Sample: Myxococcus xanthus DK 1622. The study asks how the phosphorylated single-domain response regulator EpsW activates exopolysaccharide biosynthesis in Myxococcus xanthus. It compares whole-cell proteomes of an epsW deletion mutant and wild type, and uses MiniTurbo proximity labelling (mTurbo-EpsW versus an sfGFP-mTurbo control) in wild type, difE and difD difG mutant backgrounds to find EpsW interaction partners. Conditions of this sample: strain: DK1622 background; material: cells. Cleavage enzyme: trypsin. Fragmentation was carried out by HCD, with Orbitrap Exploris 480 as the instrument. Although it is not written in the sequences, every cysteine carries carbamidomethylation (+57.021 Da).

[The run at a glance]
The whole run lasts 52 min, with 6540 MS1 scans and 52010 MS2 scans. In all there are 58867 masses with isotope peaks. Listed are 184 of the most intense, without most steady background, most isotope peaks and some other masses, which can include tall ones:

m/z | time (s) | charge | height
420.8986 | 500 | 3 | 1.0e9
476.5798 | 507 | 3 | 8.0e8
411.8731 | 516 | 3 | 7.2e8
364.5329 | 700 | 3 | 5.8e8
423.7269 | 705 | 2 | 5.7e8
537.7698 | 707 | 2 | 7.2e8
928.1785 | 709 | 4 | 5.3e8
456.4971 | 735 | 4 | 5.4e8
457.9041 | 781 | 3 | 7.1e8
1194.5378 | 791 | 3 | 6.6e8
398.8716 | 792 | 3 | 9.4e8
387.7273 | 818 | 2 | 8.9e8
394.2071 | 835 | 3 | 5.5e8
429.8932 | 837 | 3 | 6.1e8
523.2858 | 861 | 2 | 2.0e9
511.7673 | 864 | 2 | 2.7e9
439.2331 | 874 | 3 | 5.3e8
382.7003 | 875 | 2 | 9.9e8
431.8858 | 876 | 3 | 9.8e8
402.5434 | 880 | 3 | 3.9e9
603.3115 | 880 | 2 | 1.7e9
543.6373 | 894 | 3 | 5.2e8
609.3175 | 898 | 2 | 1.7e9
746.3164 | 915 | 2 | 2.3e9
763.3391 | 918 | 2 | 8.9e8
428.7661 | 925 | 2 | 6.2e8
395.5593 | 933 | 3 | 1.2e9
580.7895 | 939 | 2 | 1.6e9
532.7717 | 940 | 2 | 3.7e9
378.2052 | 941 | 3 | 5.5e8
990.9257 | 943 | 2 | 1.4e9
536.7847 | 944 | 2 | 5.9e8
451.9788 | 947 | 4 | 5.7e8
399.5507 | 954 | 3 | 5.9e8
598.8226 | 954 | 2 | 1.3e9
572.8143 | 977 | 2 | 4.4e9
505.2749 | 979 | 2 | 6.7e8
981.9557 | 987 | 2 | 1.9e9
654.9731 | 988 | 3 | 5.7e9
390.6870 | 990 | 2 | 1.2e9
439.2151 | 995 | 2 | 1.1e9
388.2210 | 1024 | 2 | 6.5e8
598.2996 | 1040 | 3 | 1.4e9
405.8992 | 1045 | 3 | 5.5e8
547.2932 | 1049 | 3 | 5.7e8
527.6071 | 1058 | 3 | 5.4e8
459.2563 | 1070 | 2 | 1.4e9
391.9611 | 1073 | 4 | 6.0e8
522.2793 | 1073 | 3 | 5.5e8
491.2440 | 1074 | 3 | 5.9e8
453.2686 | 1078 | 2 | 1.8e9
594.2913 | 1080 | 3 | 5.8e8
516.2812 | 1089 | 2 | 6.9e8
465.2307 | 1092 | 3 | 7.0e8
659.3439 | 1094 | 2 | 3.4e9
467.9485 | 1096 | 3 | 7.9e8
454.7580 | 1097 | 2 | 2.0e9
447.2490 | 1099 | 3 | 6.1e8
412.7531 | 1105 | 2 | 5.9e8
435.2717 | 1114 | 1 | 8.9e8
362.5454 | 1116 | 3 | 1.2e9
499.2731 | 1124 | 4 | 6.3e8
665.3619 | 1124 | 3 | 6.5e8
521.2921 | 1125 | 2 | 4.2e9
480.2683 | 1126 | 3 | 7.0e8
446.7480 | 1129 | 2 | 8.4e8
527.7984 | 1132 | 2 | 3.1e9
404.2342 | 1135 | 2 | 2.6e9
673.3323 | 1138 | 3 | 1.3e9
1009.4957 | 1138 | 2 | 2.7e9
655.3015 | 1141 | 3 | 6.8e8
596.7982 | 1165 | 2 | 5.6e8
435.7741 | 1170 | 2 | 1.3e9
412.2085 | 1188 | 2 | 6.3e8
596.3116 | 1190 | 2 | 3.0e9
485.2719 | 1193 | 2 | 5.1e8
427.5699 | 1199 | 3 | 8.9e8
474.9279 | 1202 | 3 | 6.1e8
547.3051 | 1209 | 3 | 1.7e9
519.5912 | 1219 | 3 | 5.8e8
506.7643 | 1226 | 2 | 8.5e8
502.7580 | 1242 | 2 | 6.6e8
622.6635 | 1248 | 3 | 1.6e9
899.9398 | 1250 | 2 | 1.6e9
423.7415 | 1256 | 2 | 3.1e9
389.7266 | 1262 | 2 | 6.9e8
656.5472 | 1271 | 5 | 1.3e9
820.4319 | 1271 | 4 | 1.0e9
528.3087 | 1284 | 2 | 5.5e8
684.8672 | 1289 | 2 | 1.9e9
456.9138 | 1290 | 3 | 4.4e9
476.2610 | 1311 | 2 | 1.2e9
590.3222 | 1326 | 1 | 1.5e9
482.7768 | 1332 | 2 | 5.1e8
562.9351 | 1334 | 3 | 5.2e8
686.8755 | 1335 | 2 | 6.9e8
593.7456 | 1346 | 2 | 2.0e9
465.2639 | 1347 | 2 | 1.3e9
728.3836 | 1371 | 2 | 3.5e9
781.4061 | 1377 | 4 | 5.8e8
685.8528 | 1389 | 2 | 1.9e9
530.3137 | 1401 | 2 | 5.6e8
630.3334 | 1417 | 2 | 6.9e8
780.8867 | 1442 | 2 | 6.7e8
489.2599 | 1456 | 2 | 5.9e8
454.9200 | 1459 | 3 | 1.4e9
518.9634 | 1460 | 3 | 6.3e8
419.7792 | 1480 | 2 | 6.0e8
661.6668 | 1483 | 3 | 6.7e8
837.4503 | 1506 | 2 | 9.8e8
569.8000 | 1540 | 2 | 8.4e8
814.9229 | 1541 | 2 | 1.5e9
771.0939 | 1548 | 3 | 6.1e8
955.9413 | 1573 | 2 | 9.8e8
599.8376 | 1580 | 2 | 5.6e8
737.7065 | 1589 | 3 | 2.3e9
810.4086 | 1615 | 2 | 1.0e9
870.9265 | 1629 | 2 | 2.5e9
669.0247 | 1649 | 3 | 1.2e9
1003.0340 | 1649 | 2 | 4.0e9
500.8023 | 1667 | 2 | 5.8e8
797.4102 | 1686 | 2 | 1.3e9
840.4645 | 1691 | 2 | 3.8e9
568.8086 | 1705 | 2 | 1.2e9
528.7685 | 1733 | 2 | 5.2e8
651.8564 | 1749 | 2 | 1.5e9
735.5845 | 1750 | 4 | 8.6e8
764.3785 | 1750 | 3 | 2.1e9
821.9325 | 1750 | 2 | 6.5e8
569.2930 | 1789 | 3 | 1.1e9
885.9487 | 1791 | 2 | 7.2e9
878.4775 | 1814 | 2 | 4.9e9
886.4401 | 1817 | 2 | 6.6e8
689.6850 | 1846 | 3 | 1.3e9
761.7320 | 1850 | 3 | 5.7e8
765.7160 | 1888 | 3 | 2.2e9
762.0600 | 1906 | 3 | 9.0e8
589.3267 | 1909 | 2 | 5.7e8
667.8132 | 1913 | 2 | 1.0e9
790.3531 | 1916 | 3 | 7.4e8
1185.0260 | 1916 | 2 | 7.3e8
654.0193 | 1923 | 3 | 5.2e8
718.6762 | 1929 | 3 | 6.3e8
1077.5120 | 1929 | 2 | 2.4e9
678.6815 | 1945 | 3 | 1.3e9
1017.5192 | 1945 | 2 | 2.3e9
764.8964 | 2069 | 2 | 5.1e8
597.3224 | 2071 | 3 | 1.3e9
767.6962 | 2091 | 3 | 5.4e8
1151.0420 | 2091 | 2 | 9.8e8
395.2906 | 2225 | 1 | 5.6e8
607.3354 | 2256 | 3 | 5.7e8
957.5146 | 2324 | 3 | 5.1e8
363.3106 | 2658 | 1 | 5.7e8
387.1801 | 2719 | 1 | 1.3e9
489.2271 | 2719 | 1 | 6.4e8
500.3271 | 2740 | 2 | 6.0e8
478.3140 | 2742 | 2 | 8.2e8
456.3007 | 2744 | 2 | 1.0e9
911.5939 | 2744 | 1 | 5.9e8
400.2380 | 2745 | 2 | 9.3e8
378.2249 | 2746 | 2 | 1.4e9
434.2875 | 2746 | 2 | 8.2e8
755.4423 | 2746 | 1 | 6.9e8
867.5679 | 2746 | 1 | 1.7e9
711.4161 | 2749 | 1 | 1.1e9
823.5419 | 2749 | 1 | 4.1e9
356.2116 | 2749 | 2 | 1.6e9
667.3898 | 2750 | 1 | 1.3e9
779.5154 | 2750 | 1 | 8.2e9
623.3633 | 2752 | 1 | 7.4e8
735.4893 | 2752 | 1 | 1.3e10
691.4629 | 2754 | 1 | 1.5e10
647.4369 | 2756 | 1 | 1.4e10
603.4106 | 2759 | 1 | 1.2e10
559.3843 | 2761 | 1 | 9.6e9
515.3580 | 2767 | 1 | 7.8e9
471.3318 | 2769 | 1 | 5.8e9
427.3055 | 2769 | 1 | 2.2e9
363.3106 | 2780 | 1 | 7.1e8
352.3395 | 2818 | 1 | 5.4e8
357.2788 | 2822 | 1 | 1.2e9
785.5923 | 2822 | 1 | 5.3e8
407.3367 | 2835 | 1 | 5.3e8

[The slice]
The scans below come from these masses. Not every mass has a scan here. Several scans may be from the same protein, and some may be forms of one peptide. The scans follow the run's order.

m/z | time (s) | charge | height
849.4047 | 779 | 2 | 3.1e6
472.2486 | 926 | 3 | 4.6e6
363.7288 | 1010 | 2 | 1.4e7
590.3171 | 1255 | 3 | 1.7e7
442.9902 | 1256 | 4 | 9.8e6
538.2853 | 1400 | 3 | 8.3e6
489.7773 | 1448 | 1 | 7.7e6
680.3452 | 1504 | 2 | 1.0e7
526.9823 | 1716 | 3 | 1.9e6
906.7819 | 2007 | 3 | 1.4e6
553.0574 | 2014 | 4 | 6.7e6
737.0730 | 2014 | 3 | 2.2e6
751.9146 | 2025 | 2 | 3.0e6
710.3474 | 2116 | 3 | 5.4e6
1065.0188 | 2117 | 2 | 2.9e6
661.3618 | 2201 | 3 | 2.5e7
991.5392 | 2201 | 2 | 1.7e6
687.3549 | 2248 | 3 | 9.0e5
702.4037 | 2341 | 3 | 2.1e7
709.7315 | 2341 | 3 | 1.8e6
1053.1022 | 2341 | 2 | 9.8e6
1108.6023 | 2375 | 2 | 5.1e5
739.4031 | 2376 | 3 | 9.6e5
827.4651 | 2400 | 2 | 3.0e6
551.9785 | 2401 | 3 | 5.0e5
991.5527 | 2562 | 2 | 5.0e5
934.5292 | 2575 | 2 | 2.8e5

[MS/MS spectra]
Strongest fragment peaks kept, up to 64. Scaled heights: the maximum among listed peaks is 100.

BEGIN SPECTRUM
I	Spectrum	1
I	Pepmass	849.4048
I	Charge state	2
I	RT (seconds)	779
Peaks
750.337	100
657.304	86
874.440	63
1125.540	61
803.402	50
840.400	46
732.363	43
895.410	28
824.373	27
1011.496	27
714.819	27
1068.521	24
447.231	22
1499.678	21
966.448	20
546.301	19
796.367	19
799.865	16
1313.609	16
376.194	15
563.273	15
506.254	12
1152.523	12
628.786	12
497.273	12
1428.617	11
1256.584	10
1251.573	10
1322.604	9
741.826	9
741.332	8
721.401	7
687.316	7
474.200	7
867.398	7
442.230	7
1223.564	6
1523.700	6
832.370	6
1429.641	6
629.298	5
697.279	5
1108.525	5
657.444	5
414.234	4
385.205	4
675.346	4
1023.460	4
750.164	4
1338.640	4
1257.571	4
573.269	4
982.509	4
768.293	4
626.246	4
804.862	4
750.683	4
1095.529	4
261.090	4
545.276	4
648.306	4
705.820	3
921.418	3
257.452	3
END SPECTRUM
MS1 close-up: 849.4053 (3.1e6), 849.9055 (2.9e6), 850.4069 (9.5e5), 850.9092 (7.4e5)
Fragment matches: -
Top candidate: none found

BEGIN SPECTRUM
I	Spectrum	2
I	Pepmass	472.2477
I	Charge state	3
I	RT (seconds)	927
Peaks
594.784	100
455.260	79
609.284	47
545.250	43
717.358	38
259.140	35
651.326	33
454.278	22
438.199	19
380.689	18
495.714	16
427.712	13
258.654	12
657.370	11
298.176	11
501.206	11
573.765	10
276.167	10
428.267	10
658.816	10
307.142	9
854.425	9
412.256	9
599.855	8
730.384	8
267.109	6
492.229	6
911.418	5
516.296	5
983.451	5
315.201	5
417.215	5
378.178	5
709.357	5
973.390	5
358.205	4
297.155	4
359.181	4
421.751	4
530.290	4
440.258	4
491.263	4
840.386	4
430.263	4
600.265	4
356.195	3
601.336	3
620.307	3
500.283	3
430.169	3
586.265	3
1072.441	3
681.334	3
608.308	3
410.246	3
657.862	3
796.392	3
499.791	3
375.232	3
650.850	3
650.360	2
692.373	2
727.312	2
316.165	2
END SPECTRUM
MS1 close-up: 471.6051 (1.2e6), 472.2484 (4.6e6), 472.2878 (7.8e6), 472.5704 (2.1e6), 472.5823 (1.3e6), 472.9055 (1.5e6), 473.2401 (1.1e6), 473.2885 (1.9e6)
Fragment matches:
* 258.654 = y4++
* 316.165 = y5++
* 380.689 = y6++
* 438.199 = y7++
* 495.714 = y8++
* 516.296 = y4+
* 545.250 = y9++
* 586.265 = y10-NH3++
* 594.784 = y10++
* 651.326 = y11++
* 973.390 = y8-NH3+
Top candidate: ILVVDDEDNARR, high, 99%
Likely co-fragmented peptide: VVAYEHPELACK (3+), giving y2+ 307.142, y3+ 378.178, y4+ 491.263, y5+ 620.307, y6+ 717.358, y7+ 854.425

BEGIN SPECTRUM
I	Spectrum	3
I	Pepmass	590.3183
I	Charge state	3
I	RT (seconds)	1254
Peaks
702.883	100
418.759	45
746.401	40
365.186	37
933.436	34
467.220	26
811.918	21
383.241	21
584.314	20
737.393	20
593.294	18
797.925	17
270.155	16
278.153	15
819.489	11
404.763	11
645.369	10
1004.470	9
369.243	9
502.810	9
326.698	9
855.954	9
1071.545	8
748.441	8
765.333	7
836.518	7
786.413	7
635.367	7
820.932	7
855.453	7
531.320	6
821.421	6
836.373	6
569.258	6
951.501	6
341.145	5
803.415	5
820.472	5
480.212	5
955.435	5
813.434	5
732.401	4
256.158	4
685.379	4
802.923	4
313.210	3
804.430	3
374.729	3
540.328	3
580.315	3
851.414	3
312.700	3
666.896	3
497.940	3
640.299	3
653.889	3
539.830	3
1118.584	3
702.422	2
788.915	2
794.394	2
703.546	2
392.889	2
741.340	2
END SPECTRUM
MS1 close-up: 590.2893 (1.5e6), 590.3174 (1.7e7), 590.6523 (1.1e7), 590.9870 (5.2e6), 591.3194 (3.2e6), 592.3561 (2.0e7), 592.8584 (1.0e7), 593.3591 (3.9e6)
Fragment matches:
* 270.155 = b4++
* 278.153 = y2+
* 313.210 = b2+
* 326.698 = b5++
* 341.145 = internal PAGD
* 365.186 = y3+
* 374.729 = b6-NH3++
* 383.241 = b6++
* 418.759 = b7++
* 467.220 = y9++
* 480.212 = y4+
* 502.810 = b9++
* 531.320 = b10++
* 569.258 = internal PAGDLD
* 580.315 = b11-NH3++
* 584.314 = parent-H2O+++
* 593.294 = y5+
* 635.367 = b5-NH3+
* 645.369 = b12++
* 702.883 = b13++
* 737.393 = b14-H2O++
* 746.401 = b14++
* 748.441 = b6-NH3+
* 797.925 = y15-H2O++
* 802.923 = b15-H2O++
* 803.415 = b15-NH3++
* 811.918 = b15++
* 819.489 = b7-NH3+
* 836.373 = y8+
* 836.518 = b7+
* 933.436 = y9+
* 1004.470 = y10+
Top candidate: RRPEILAPAGDLDSMK, high, 99%

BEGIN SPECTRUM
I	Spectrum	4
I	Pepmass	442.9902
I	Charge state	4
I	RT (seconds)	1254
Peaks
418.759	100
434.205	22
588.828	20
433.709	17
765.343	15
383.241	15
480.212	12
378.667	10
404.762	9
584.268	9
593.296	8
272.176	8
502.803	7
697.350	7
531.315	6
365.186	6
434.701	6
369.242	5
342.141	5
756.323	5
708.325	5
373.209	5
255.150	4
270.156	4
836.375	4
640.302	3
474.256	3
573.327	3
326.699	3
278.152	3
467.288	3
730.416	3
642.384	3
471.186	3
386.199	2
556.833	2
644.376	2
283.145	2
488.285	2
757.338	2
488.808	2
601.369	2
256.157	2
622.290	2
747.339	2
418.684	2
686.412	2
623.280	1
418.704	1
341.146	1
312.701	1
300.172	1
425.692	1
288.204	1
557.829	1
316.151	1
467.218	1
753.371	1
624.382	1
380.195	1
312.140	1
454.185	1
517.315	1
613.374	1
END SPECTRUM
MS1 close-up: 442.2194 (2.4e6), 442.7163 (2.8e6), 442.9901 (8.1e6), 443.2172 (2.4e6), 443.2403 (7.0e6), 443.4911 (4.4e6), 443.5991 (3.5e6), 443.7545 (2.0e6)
Same neutral mass as scan 3, at another charge and at about the same time. Recurring here: scan 3's b9++, b10++, y2+, y3+, y4+, y5+, y8+ and y9++.
Fragment matches:
* 270.156 = b4++
* 278.152 = y2+
* 316.151 = internal LDS
* 326.699 = b5++
* 341.146 = internal PAGD
* 365.186 = y3+
* 383.241 = b6++
* 418.759 = b7++
* 467.218 = y9++
* 467.288 = b8++
* 480.212 = y4+
* 502.803 = b9++
* 531.315 = b10++
* 588.828 = b11++
* 593.296 = y5+
* 708.325 = y6+
* 747.339 = y7-H2O+
* 765.343 = y7+
* 836.375 = y8+
Top candidate: RRPEILAPAGDLDSMK, high, 99%

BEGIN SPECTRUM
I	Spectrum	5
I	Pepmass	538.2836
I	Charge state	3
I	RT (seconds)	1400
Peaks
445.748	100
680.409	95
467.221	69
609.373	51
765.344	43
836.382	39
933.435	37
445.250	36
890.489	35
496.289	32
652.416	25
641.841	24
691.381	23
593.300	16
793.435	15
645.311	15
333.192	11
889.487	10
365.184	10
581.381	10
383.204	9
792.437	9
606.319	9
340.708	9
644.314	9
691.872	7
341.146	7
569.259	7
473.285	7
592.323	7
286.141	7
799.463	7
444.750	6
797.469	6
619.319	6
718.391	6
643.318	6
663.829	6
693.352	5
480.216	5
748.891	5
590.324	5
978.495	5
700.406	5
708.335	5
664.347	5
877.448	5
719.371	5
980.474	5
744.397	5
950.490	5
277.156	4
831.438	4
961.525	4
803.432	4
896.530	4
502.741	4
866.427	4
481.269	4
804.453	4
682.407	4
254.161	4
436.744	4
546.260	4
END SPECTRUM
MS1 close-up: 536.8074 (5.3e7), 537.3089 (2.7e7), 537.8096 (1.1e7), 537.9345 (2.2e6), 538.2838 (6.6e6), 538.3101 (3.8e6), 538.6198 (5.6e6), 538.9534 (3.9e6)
Against scan 4, the neutral mass is about 156.10 Da lighter. Recurring here: scan 4's y3+, y4+, y5+, y7+, y8+ and y9++. Moved by the same mass, divided by the ion's charge: scan 4's b7++ to 340.708 (b6++ here).
Fragment matches:
* 254.161 = b2+
* 286.141 = internal GDL
* 340.708 = b6++
* 341.146 = internal PAGD
* 365.184 = y3+
* 383.204 = b3+
* 444.750 = b9-NH3++
* 467.221 = y9++
* 480.216 = y4+
* 496.289 = b4+
* 502.741 = y10++
* 569.259 = internal PAGDLD
* 581.381 = a5+
* 593.300 = y5+
* 609.373 = b5+
* 652.416 = a6+
* 680.409 = b6+
* 765.344 = y7+
* 836.382 = y8+
* 933.435 = y9+
Top candidate: RPEILAPAGDLDSMK, high, 99%
Likely co-fragmented peptide: GRVTVIGGGVVGLCAAK (3+), giving y6+ 619.319, y7+ 718.391, b9+ 797.469, b10+ 896.530

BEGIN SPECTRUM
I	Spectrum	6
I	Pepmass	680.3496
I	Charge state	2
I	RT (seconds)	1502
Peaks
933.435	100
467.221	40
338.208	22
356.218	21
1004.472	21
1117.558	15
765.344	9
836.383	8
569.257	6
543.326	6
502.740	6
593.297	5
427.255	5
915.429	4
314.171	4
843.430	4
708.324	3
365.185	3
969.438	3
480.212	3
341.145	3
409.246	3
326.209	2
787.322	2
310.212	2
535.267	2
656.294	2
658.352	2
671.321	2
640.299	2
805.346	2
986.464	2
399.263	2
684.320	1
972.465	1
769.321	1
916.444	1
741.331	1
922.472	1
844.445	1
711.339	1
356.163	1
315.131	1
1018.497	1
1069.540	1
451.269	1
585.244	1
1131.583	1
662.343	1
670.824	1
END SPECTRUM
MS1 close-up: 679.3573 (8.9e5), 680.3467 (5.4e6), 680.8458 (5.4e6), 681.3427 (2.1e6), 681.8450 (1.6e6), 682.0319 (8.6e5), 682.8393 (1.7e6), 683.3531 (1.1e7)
Against scan 5, the neutral mass is about 253.14 Da lighter. The peaks in common include scan 5's y3+, y4+, y5+, y7+, y8+, y9+, y9++ and y10++. Shifted by that mass: scan 5's b6+ to 427.255 (b4+ here).
Fragment matches:
* 338.208 = b3-H2O+
* 341.145 = internal PAGD
* 356.218 = b3+
* 365.185 = y3+
* 399.263 = a4+
* 409.246 = b4-H2O+
* 427.255 = b4+
* 467.221 = y9++
* 480.212 = y4+
* 502.740 = y10++
* 569.257 = internal PAGDLD
* 593.297 = y5+
* 708.324 = y6+
* 765.344 = y7+
* 836.383 = y8+
* 915.429 = y9-H2O+
* 933.435 = y9+
* 986.464 = y10-H2O+
* 1004.472 = y10+
* 1117.558 = y11+
Top candidate: EILAPAGDLDSMK, fairly high, 90%

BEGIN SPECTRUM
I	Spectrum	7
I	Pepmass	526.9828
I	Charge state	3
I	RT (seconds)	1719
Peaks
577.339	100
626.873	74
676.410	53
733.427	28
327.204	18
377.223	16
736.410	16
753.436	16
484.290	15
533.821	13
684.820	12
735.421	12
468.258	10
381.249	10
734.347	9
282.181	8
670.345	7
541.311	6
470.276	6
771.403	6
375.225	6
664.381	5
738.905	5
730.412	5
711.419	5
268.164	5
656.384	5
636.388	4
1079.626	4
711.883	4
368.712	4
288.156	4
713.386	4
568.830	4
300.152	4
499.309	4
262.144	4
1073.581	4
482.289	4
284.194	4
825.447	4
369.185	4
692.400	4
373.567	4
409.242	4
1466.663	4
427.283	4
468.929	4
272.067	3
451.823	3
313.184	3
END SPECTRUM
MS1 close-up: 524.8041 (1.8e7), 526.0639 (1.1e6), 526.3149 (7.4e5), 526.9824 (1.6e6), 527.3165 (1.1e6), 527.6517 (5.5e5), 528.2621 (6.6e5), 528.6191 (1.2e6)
Fragment matches:
* 288.156 = internal SVT
* 327.204 = b3+
* 368.712 = y6-NH3++
* 377.223 = y6++
* 409.242 = b4-NH3+
* 484.290 = y8++
* 533.821 = y9++
* 568.830 = y10-NH3++
* 577.339 = y10++
* 626.873 = y11++
* 656.384 = y5+
* 676.410 = y12++
* 733.427 = y13++
* 735.421 = y6-H2O+
* 736.410 = y6-NH3+
* 753.436 = y6+
Top candidate: LNVVSVTLPPLRDR, high, 99%
Likely co-fragmented peptide: RPDVPVALQQVLDK (3+), giving y3+ 375.225, b4+ 468.258, b6+ 664.381, y6+ 730.412

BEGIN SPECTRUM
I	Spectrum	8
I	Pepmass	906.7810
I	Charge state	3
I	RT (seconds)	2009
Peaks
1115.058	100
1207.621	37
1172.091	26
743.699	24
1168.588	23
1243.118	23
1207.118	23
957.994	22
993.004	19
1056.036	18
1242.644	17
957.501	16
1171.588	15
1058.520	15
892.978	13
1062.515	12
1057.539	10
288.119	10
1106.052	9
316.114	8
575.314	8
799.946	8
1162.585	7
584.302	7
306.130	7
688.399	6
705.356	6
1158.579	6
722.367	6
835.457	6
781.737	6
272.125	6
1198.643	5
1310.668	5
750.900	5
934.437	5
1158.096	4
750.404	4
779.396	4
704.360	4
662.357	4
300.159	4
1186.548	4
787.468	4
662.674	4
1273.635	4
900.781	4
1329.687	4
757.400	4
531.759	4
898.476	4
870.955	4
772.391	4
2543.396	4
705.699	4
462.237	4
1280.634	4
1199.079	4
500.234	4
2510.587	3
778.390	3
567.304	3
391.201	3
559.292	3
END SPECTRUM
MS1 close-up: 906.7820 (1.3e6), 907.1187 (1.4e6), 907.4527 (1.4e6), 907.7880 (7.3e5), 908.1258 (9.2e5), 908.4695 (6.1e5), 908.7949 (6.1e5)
Fragment matches:
* 272.125 = internal AAE
* 288.119 = y3-H2O+
* 306.130 = y3+
* 316.114 = internal ADE
* 531.759 = b10++
* 704.360 = b6-H2O+
* 705.356 = b6-NH3+
* 722.367 = b6+
* 750.404 = b14++
* 750.900 = b14++ M+1
* 799.946 = b15++
* 835.457 = b16++
* 892.978 = b17++
* 900.781 = parent-H2O+++
* 934.437 = b8+
* 957.501 = b18++
* 993.004 = b19++
* 1057.539 = b20++
* 1062.515 = b10+
* 1106.052 = b21-H2O++
* 1115.058 = b21++
* 1162.585 = b22-H2O++
* 1171.588 = b22++
* 1172.091 = b22++ M+1
* 1207.118 = b23++
* 1207.621 = b23++ M+1
* 1242.644 = b24++
Top candidate: LKEYSTPDGAPLKVVADEAEDLAAES, high, 99%

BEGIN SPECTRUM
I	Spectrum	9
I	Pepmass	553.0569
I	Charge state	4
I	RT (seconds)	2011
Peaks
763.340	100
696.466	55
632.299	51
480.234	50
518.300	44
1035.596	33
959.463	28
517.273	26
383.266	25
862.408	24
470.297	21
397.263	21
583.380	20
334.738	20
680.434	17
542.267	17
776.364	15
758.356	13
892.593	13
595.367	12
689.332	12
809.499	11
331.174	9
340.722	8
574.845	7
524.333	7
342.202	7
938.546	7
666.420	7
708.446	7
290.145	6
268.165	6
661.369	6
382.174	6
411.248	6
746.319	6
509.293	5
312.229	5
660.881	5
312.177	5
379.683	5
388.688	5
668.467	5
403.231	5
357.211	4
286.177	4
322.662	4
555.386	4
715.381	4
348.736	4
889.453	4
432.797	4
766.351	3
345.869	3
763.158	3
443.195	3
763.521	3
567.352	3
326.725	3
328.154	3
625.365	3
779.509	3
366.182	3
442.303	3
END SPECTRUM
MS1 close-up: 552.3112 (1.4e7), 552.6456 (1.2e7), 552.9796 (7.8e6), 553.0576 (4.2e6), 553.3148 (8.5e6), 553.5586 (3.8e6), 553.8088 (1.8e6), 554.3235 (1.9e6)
Fragment matches:
* 268.165 = internal LAT-H2O
* 286.177 = internal LAT
* 312.177 = y2+
* 345.869 = y9+++
* 379.683 = b7-H2O++
* 388.688 = b7++
* 411.248 = y3+
* 509.293 = y9-H2O++
* 518.300 = y9++
* 524.333 = y4+
* 542.267 = b5+
* 574.845 = y10++
* 595.367 = y5+
* 625.365 = y11++
* 660.881 = y12++
* 661.369 = y18+++
* 689.332 = b6+
* 708.446 = y6+
* 758.356 = b7-H2O+
* 776.364 = b7+
* 809.499 = y7+
* 889.453 = b8+
* 938.546 = y8+
* 1035.596 = y9+
Top candidate: ARAENFSLATLPETLALVHR, high, 99%
Likely co-fragmented peptide: LLKDLLPVMDNLDR (3+), giving y2+ 290.145, y3+ 403.231, b4+ 470.297, y4+ 517.273, b5+ 583.380, y5+ 632.299, b6+ 696.466, y6+ 763.340, y7+ 862.408, y8+ 959.463

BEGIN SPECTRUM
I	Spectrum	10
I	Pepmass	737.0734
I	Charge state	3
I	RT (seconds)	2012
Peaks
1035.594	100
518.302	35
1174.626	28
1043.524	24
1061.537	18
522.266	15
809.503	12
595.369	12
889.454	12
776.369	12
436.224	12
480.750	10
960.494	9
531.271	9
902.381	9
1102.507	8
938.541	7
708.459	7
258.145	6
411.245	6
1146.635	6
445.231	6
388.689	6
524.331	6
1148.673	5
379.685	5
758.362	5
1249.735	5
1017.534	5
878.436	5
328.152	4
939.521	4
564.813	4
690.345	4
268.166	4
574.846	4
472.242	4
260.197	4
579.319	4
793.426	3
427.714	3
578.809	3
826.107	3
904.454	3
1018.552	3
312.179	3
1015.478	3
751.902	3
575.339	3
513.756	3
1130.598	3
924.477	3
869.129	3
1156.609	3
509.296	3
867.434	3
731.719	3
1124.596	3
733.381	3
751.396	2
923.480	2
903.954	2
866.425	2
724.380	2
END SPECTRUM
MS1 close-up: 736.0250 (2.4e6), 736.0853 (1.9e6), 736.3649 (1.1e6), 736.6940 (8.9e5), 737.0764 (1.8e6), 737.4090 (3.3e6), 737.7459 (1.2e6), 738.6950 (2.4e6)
Same neutral mass as scan 9, in a different charge state and at about the same time. Recurring here: that scan's y4+, y5+, y6+, y7+, y8+, y9+, y9++ and y10++.
Fragment matches:
* 312.179 = y2+
* 328.152 = internal PET
* 379.685 = b7-H2O++
* 388.689 = b7++
* 411.245 = y3+
* 436.224 = b8-H2O++
* 445.231 = b8++
* 472.242 = b9-NH3++
* 480.750 = b9++
* 509.296 = y9-H2O++
* 518.302 = y9++
* 522.266 = b10-H2O++
* 524.331 = y4+
* 531.271 = b10++
* 574.846 = y10++
* 578.809 = b11-H2O++
* 595.369 = y5+
* 708.459 = y6+
* 751.396 = b14++
* 751.902 = b14++ M+1
* 758.362 = b7-H2O+
* 776.369 = b7+
* 809.503 = y7+
* 889.454 = b8+
* 938.541 = y8+
* 960.494 = b9+
* 1035.594 = y9+
* 1043.524 = b10-H2O+
* 1061.537 = b10+
* 1146.635 = a11+
* 1148.673 = y10+
* 1156.609 = b11-H2O+
* 1174.626 = b11+
* 1249.735 = y11+
Top candidate: ARAENFSLATLPETLALVHR, high, 99%

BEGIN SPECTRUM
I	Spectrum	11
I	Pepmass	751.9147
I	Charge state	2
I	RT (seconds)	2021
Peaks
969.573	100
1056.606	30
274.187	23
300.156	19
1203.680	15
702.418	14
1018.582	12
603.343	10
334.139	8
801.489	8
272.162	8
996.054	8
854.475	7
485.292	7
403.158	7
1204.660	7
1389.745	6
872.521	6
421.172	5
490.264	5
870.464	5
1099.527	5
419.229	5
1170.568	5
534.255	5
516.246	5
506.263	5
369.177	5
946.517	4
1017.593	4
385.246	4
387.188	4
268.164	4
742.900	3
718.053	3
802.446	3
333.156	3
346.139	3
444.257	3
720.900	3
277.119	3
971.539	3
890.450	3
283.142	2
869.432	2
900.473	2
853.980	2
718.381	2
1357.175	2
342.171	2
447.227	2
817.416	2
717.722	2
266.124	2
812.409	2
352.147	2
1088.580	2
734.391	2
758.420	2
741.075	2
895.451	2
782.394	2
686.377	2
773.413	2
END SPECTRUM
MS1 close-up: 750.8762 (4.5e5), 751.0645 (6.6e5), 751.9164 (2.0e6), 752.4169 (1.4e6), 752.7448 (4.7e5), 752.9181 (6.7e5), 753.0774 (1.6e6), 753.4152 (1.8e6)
Fragment matches:
* 268.164 = internal PAV
* 272.162 = a3+
* 274.187 = y2+
* 277.119 = internal EF
* 300.156 = b3+
* 334.139 = internal GEF
* 419.229 = a4+
* 421.172 = internal GEFS
* 447.227 = b4+
* 485.292 = y9++
* 490.264 = y4+
* 506.263 = a5+
* 516.246 = b5-H2O+
* 534.255 = b5+
* 603.343 = y5+
* 686.377 = y13-H2O++
* 702.418 = y6+
* 742.900 = parent-H2O++
* 801.489 = y7+
* 872.521 = y8+
* 900.473 = b9+
* 969.573 = y9+
* 1056.606 = y10+
* 1203.680 = y11+
* 1389.745 = y13+
Top candidate: IGEFSPAVVLTDVR, high, 99%

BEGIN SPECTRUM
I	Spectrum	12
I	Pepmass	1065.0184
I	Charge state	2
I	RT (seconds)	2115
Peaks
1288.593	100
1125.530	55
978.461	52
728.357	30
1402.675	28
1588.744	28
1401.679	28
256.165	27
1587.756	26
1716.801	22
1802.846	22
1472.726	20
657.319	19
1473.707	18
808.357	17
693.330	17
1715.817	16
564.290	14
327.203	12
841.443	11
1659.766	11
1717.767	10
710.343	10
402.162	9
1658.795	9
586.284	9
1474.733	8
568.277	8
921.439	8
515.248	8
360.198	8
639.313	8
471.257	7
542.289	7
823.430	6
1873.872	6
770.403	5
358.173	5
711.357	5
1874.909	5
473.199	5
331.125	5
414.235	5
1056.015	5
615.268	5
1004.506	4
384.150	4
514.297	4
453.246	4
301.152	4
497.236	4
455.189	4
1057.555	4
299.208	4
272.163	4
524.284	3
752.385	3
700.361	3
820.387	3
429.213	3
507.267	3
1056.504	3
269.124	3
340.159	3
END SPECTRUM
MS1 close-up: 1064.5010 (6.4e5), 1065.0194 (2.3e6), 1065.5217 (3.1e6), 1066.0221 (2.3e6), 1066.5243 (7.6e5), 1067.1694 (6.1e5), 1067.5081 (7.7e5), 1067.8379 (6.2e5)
Fragment matches:
* 256.165 = b3+
* 299.208 = a4+
* 327.203 = b4+
* 331.125 = internal SGAD
* 360.198 = y3+
* 414.235 = b5+
* 453.246 = b6-H2O+
* 471.257 = b6+
* 507.267 = y4+
* 514.297 = a7+
* 524.284 = b7-H2O+
* 542.289 = b7+
* 564.290 = y5+
* 639.313 = b8-H2O+
* 657.319 = b8+
* 693.330 = y6+
* 700.361 = a9+
* 710.343 = b9-H2O+
* 728.357 = b9+
* 808.357 = y7+
* 823.430 = b10-H2O+
* 841.443 = b10+
* 921.439 = y8+
* 978.461 = y9+
* 1004.506 = b11+
* 1056.015 = parent-H2O++
* 1056.504 = parent-NH3++
* 1125.530 = y10+
* 1288.593 = y11+
* 1401.679 = y12+
* 1402.675 = y12+ M+1
* 1472.726 = y13+
* 1587.756 = y14+
* 1658.795 = y15+
* 1715.817 = y16+
* 1802.846 = y17+
* 1873.872 = y18+
Top candidate: AALASGADAIYFGLDEGFNAR, high, 99%

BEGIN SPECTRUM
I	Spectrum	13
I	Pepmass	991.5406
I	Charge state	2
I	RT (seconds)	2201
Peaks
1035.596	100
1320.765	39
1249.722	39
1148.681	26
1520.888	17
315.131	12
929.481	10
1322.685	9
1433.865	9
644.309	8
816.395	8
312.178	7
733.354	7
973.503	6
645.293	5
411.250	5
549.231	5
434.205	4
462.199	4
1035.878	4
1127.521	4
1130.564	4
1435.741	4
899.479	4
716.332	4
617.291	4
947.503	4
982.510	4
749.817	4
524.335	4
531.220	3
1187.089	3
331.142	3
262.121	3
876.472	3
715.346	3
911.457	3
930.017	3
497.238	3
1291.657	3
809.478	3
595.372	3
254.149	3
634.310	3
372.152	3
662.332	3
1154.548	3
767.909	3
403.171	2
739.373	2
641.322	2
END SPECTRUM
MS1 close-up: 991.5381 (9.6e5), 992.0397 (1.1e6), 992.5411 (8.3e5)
Relative to scan 10, the neutral mass is about 227.13 Da lighter. Shared peaks include that scan's y2+, y3+, y4+, y5+, y9+, y10+ and y11+. Shifted by that mass: scan 10's b7+ to 549.231 (b5+ here), b9+ to 733.354 (b7+ here).
Fragment matches:
* 262.121 = internal NF
* 312.178 = y2+
* 315.131 = b3+
* 411.250 = y3+
* 434.205 = a4+
* 462.199 = b4+
* 524.335 = y4+
* 531.220 = b5-H2O+
* 549.231 = b5+
* 595.372 = y5+
* 644.309 = b6-H2O+
* 645.293 = b6-NH3+
* 715.346 = b7-H2O+
* 716.332 = b7-NH3+
* 733.354 = b7+
* 816.395 = b8-H2O+
* 929.481 = b9-H2O+
* 947.503 = y17-NH3++
* 1035.596 = y9+
* 1148.681 = y10+
* 1249.722 = y11+
* 1320.765 = y12+
* 1433.865 = y13+
* 1520.888 = y14+
Top candidate: AENFSLATLPETLALVHR, high, 99%

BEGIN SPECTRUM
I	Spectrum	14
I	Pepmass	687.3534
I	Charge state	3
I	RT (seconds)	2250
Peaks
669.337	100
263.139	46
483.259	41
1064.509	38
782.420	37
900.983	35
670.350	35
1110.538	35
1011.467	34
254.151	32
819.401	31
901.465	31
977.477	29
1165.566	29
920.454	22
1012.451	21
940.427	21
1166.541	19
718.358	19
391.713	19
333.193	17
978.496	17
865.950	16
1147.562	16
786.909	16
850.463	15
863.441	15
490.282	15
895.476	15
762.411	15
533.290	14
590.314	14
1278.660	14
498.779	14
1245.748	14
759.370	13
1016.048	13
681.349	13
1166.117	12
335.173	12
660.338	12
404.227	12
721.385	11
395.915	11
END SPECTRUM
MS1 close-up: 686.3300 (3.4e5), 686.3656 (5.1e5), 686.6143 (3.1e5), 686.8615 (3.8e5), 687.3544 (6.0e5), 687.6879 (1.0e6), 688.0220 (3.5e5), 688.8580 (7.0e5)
Fragment matches: -
Top candidate: none found

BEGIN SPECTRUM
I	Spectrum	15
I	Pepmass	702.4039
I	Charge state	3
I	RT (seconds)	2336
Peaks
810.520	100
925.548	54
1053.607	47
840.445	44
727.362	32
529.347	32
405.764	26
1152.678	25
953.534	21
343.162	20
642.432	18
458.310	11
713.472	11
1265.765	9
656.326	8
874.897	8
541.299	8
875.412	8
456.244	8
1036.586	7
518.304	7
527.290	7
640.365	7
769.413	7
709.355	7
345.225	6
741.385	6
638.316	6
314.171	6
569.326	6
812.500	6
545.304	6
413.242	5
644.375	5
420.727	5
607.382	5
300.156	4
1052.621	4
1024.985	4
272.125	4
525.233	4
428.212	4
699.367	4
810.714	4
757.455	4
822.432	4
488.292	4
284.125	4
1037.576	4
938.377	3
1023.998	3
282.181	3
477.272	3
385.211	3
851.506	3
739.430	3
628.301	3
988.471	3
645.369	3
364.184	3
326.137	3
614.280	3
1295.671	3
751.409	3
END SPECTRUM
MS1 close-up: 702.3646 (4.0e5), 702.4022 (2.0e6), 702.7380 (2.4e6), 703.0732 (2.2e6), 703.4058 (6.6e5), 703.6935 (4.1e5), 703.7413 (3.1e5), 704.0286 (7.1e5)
Fragment matches:
* 272.125 = internal AEA
* 282.181 = internal PAI
* 284.125 = internal DPA
* 300.156 = internal DAL
* 314.171 = b3+
* 343.162 = internal VQD
* 345.225 = y3+
* 385.211 = b4+
* 405.764 = y8++
* 413.242 = internal DALI
* 456.244 = internal IVQD
* 458.310 = y4+
* 518.304 = y10-H2O++
* 529.347 = y5+
* 541.299 = b6+
* 638.316 = b7-H2O+
* 642.432 = y6+
* 656.326 = b7+
* 699.367 = a8+
* 709.355 = b8-H2O+
* 713.472 = y7+
* 727.362 = b8+
* 810.520 = y8+
* 822.432 = b9-H2O+
* 840.445 = b9+
* 925.548 = y9+
* 953.534 = b10+
* 1036.586 = y10-NH3+
* 1053.607 = y10+
* 1152.678 = y11+
* 1265.765 = y12+
Top candidate: IAEAGVDALIVQDPAIALVAR, high, 99%

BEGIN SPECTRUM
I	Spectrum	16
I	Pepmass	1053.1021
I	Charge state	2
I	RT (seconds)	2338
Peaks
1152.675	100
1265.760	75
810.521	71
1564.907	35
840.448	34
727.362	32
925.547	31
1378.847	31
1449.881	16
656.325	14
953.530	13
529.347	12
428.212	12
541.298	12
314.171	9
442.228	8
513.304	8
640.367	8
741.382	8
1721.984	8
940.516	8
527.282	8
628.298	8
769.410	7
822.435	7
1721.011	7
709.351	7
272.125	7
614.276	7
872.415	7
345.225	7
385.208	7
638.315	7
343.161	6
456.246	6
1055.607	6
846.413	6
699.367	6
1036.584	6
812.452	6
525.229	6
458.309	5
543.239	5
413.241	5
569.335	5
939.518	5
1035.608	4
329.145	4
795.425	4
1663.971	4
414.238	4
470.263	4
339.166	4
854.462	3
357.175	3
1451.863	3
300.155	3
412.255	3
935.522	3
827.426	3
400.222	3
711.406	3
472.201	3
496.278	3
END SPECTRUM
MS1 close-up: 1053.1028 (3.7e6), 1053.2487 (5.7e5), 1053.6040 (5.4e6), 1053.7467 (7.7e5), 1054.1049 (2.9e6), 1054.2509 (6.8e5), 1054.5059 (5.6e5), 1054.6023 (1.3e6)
Same neutral mass as scan 15, at another charge and at about the same time. Shared peaks include scan 15's b10+, y3+, y4+, y5+, y8+, y9+, y11+ and y12+.
Fragment matches:
* 272.125 = internal AEA
* 300.155 = internal DAL
* 314.171 = b3+
* 329.145 = internal AEAG
* 343.161 = internal VQD
* 345.225 = y3+
* 357.175 = internal EAGV
* 385.208 = b4+
* 413.241 = internal DALI
* 414.238 = a5+
* 442.228 = b5+
* 456.246 = internal IVQD
* 458.309 = y4+
* 513.304 = a6+
* 529.347 = y5+
* 541.298 = b6+
* 638.315 = b7-H2O+
* 656.325 = b7+
* 699.367 = a8+
* 709.351 = b8-H2O+
* 727.362 = b8+
* 810.521 = y8+
* 812.452 = a9+
* 822.435 = b9-H2O+
* 840.448 = b9+
* 925.547 = y9+
* 935.522 = b10-H2O+
* 953.530 = b10+
* 1036.584 = y10-NH3+
* 1152.675 = y11+
* 1265.760 = y12+
* 1378.847 = y13+
* 1449.881 = y14+
* 1564.907 = y15+
* 1663.971 = y16+
* 1721.011 = y17+
Top candidate: IAEAGVDALIVQDPAIALVAR, high, 99%

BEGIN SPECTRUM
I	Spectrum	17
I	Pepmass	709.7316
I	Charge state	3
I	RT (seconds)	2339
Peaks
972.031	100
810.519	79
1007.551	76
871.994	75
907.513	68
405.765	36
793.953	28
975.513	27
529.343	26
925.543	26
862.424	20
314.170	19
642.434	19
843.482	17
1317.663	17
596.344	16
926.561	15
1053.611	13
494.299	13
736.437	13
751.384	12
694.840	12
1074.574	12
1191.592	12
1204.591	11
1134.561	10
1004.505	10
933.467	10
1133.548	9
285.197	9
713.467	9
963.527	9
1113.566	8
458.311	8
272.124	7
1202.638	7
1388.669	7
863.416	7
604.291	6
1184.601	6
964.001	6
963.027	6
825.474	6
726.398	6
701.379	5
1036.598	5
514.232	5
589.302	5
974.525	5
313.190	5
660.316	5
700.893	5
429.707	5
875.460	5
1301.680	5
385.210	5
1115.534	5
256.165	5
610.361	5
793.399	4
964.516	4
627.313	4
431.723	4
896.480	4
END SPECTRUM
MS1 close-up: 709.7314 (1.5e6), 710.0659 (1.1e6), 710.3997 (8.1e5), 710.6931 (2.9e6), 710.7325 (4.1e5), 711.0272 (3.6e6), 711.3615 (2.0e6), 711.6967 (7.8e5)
Compared with scan 15, the neutral mass is about 21.98 Da heavier. Recurring here: that scan's y4+, y5+, y6+, y7+, y8+, y8++, y9+ and y10+. Moved by the same mass: that scan's b9+ to 862.424, b10+ to 975.513.
Fragment matches:
* 256.165 = internal AIA
* 272.124 = internal AEA
* 314.170 = b3+
* 385.210 = b4+
* 405.765 = y8++
* 458.311 = y4+
* 529.343 = y5+
* 642.434 = y6+
* 713.467 = y7+
* 793.953 = y15++
* 810.519 = y8+
* 843.482 = y16++
* 862.424 = b9+
* 871.994 = y17++
* 907.513 = y18++
* 925.543 = y9+
* 963.027 = y19-H2O++
* 963.527 = y19-NH3++
* 972.031 = y19++
* 975.513 = b10+
* 1007.551 = y20++
* 1036.598 = y10-NH3+
* 1053.611 = y10+
* 1074.574 = b11+
* 1202.638 = b12+
* 1317.663 = b13+
Top candidate: IAEAGVDALIVQDPAIALVAR with a sodium ion in place of a proton (+21.982 Da) (unlocalised), fairly high, 90%

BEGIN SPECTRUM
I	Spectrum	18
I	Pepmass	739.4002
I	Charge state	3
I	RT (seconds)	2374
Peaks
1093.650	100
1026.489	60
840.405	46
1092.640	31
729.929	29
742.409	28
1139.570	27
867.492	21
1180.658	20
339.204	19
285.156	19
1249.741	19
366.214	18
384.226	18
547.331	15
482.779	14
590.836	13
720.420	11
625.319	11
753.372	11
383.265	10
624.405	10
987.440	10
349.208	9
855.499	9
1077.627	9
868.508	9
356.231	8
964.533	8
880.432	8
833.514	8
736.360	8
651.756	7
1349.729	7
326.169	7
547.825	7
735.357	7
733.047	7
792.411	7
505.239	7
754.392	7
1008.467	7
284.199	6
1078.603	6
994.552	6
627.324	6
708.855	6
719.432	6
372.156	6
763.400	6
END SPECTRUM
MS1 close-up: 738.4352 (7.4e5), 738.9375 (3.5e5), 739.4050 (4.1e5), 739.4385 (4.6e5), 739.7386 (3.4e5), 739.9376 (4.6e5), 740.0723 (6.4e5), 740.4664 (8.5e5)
Fragment matches:
* 284.199 = internal LVA
* 326.169 = internal DPL
* 349.208 = y3+
* 383.265 = b4+
* 384.226 = internal ALQA
* 505.239 = y8-NH3++
* 624.405 = b6+
* 625.319 = y5+
* 735.357 = y6-H2O+
* 736.360 = y6-NH3+
* 753.372 = y6+
* 840.405 = y7+
* 867.492 = b9+
* 964.533 = b10+
* 1008.467 = y8-H2O+
* 1026.489 = y8+
* 1077.627 = b11+
* 1139.570 = y9+
Top candidate: VLVALQAGDPLLWSQFETTK, high, 99%

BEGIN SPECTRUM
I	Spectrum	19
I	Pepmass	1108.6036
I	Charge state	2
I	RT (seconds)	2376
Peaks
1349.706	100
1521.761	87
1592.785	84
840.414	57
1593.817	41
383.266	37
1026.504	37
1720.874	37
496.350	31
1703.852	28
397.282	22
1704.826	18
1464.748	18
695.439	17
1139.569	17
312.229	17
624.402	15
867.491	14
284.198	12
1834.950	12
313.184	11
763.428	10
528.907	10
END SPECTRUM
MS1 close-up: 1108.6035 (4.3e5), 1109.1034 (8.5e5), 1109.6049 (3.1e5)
The same neutral mass as scan 18, in a different charge state and at about the same time. Recurring here: scan 18's b4+, b6+, b9+, y7+, y8+ and y9+.
Fragment matches:
* 284.198 = internal LVA
* 312.229 = b3+
* 383.266 = b4+
* 397.282 = internal LVAL
* 496.350 = b5+
* 624.402 = b6+
* 695.439 = b7+
* 840.414 = y7+
* 867.491 = b9+
* 1026.504 = y8+
* 1139.569 = y9+
* 1349.706 = y11+
* 1464.748 = y12+
* 1521.761 = y13+
* 1592.785 = y14+
* 1703.852 = y15-NH3+
* 1720.874 = y15+
Top candidate: VLVALQAGDPLLWSQFETTK, high, 99%

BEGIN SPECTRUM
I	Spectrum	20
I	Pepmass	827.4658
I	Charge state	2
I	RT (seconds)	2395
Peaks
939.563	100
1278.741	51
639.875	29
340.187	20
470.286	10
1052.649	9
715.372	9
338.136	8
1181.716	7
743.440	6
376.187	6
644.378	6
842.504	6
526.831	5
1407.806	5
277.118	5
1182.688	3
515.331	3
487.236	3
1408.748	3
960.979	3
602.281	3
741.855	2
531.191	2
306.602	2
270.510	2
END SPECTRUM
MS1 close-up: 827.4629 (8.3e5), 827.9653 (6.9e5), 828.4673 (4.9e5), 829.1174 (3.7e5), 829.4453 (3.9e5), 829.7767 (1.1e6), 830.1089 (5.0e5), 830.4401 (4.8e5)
Fragment matches:
* 277.118 = internal FE
* 340.187 = internal PEL
* 376.187 = b3+
* 470.286 = y8++
* 515.331 = y4+
* 526.831 = y9++
* 602.281 = b5+
* 639.875 = y11++
* 644.378 = y5+
* 715.372 = b6+
* 743.440 = y6+
* 842.504 = y7+
* 939.563 = y8+
* 1052.649 = y9+
* 1278.741 = y11+
* 1407.806 = y12+
Top candidate: VFEPELPVVENILR, high, 99%

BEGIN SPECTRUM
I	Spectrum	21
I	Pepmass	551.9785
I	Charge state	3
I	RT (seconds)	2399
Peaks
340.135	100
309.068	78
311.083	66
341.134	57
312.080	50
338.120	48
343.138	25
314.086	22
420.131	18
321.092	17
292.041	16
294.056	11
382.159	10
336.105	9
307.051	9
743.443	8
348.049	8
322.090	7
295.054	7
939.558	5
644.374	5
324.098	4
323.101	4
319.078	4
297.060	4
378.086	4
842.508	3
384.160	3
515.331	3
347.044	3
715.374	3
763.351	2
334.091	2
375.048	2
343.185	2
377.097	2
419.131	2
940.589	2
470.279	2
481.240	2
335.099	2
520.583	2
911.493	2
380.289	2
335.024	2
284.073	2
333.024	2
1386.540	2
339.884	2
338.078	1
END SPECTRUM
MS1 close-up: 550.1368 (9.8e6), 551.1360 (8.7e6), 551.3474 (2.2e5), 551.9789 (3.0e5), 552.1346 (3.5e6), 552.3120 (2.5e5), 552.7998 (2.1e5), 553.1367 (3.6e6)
Same neutral mass as scan 20, in a different charge state and at about the same time. Shared peaks include that scan's b6+, y4+, y5+, y6+, y7+, y8+ and y8++.
Fragment matches:
* 470.279 = y8++
* 515.331 = y4+
* 644.374 = y5+
* 715.374 = b6+
* 743.443 = y6+
* 842.508 = y7+
* 911.493 = b8+
* 939.558 = y8+
Top candidate: VFEPELPVVENILR, medium, 75% or other, very low, 25%

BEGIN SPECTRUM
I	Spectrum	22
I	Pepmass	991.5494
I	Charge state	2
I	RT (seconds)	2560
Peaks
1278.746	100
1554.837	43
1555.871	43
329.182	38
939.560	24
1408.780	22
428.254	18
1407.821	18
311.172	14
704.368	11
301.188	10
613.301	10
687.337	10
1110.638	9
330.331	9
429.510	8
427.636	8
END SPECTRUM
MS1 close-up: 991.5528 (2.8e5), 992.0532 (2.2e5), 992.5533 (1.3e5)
Relative to scan 20, this peptide measures about 328.17 Da heavier. Shared peaks include scan 20's y8+ and y11+. Shifted by that mass: scan 20's b3+ to 704.368 (b6+ here).
Fragment matches:
* 301.188 = a3+
* 311.172 = b3-H2O+
* 329.182 = b3+
* 428.254 = b4+
* 687.337 = b6-NH3+
* 704.368 = b6+
* 939.560 = y8+
* 1278.746 = y11+
* 1554.837 = y13+
Top candidate: NTLVFEPELPVVENILR, fairly high, 90%

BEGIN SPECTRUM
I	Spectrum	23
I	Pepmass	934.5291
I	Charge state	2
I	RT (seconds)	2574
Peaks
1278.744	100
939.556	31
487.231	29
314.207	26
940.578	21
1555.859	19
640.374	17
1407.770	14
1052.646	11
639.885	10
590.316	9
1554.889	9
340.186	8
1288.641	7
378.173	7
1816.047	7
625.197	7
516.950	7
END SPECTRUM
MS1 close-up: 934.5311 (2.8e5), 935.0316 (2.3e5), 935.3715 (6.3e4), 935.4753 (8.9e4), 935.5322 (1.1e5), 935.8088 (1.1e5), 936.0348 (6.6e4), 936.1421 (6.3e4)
Against scan 22, this peptide measures about 114.04 Da lighter. The peaks in common include that scan's y8+ and y11+. Moved by the same mass: that scan's b4+ to 314.207 (b3+ here), b6+ to 590.316 (b5+ here).
Fragment matches:
* 314.207 = b3+
* 340.186 = internal PEL
* 590.316 = b5+
* 639.885 = y11++
* 939.556 = y8+
* 1052.646 = y9+
* 1278.744 = y11+
* 1407.770 = y12+
Top candidate: TLVFEPELPVVENILR, fairly high, 90%

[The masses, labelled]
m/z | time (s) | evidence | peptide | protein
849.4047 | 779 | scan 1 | unassigned | -
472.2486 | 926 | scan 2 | ILVVDDEDNARR | Sigma-54 dependent DNA-binding response regulator (Q1D4K8)
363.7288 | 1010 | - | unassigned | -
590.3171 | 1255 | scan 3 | RRPEILAPAGDLDSMK | Peptidase, U32 family (Q1D047)
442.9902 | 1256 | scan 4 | RRPEILAPAGDLDSMK | Peptidase, U32 family (Q1D047)
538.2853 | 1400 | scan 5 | RPEILAPAGDLDSMK | Peptidase, U32 family (Q1D047)
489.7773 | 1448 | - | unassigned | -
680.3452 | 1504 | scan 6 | EILAPAGDLDSMK | Peptidase, U32 family (Q1D047)
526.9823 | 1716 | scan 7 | LNVVSVTLPPLRDR | Sigma-54 dependent DNA-binding response regulator (Q1D4K8)
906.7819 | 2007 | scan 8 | LKEYSTPDGAPLKVVADEAEDLAAES | Sigma-54 dependent DNA-binding response regulator (Q1D4K8)
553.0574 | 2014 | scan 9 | ARAENFSLATLPETLALVHR | Peptidase, U32 family (Q1D047)
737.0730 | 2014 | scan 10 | ARAENFSLATLPETLALVHR | Peptidase, U32 family (Q1D047)
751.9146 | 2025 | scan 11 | IGEFSPAVVLTDVR | Sigma-54 dependent DNA-binding response regulator (Q1D4K8)
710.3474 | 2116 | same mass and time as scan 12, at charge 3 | AALASGADAIYFGLDEGFNAR | Peptidase, U32 family (Q1D047)
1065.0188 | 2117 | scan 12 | AALASGADAIYFGLDEGFNAR | Peptidase, U32 family (Q1D047)
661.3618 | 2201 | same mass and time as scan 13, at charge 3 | AENFSLATLPETLALVHR | Peptidase, U32 family (Q1D047)
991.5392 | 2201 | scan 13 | AENFSLATLPETLALVHR | Peptidase, U32 family (Q1D047)
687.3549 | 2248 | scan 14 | unassigned | -
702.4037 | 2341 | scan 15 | IAEAGVDALIVQDPAIALVAR | Peptidase, U32 family (Q1D047)
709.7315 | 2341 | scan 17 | IAEAGVDALIVQDPAIALVAR, carrying a sodium ion in place of a proton (+21.982 Da) at an undetermined site | Peptidase, U32 family (Q1D047)
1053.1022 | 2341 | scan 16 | IAEAGVDALIVQDPAIALVAR | Peptidase, U32 family (Q1D047)
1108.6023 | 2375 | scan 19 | VLVALQAGDPLLWSQFETTK | Flp pilus assembly protein CpaB (Q1D3F5)
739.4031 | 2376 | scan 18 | VLVALQAGDPLLWSQFETTK | Flp pilus assembly protein CpaB (Q1D3F5)
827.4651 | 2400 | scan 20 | VFEPELPVVENILR | Peptidase, U32 family (Q1D047)
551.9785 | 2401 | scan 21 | VFEPELPVVENILR (uncertain) | Peptidase, U32 family (Q1D047), if the peptide is right
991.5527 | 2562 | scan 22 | NTLVFEPELPVVENILR | Peptidase, U32 family (Q1D047)
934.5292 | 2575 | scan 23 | TLVFEPELPVVENILR | Peptidase, U32 family (Q1D047)

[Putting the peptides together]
- Scans 2, 7, 8 and 11: 4 peptides of Sigma-54 dependent DNA-binding response regulator (MXAN_4240, Q1D4K8). These scans cover residues 6-17, 43-56, 306-319 and 446-471 of its 471 residues.
- Scans 3, 4, 5, 6, 9, 10, 12, 13, 15, 16, 17, 20, 22 and 23: 10 peptides of Peptidase, U32 family (MXAN_5839, Q1D047). These scans cover residues 4-60, 70-86 and 88-108 of its 878 residues. Scan 21 may belong here too.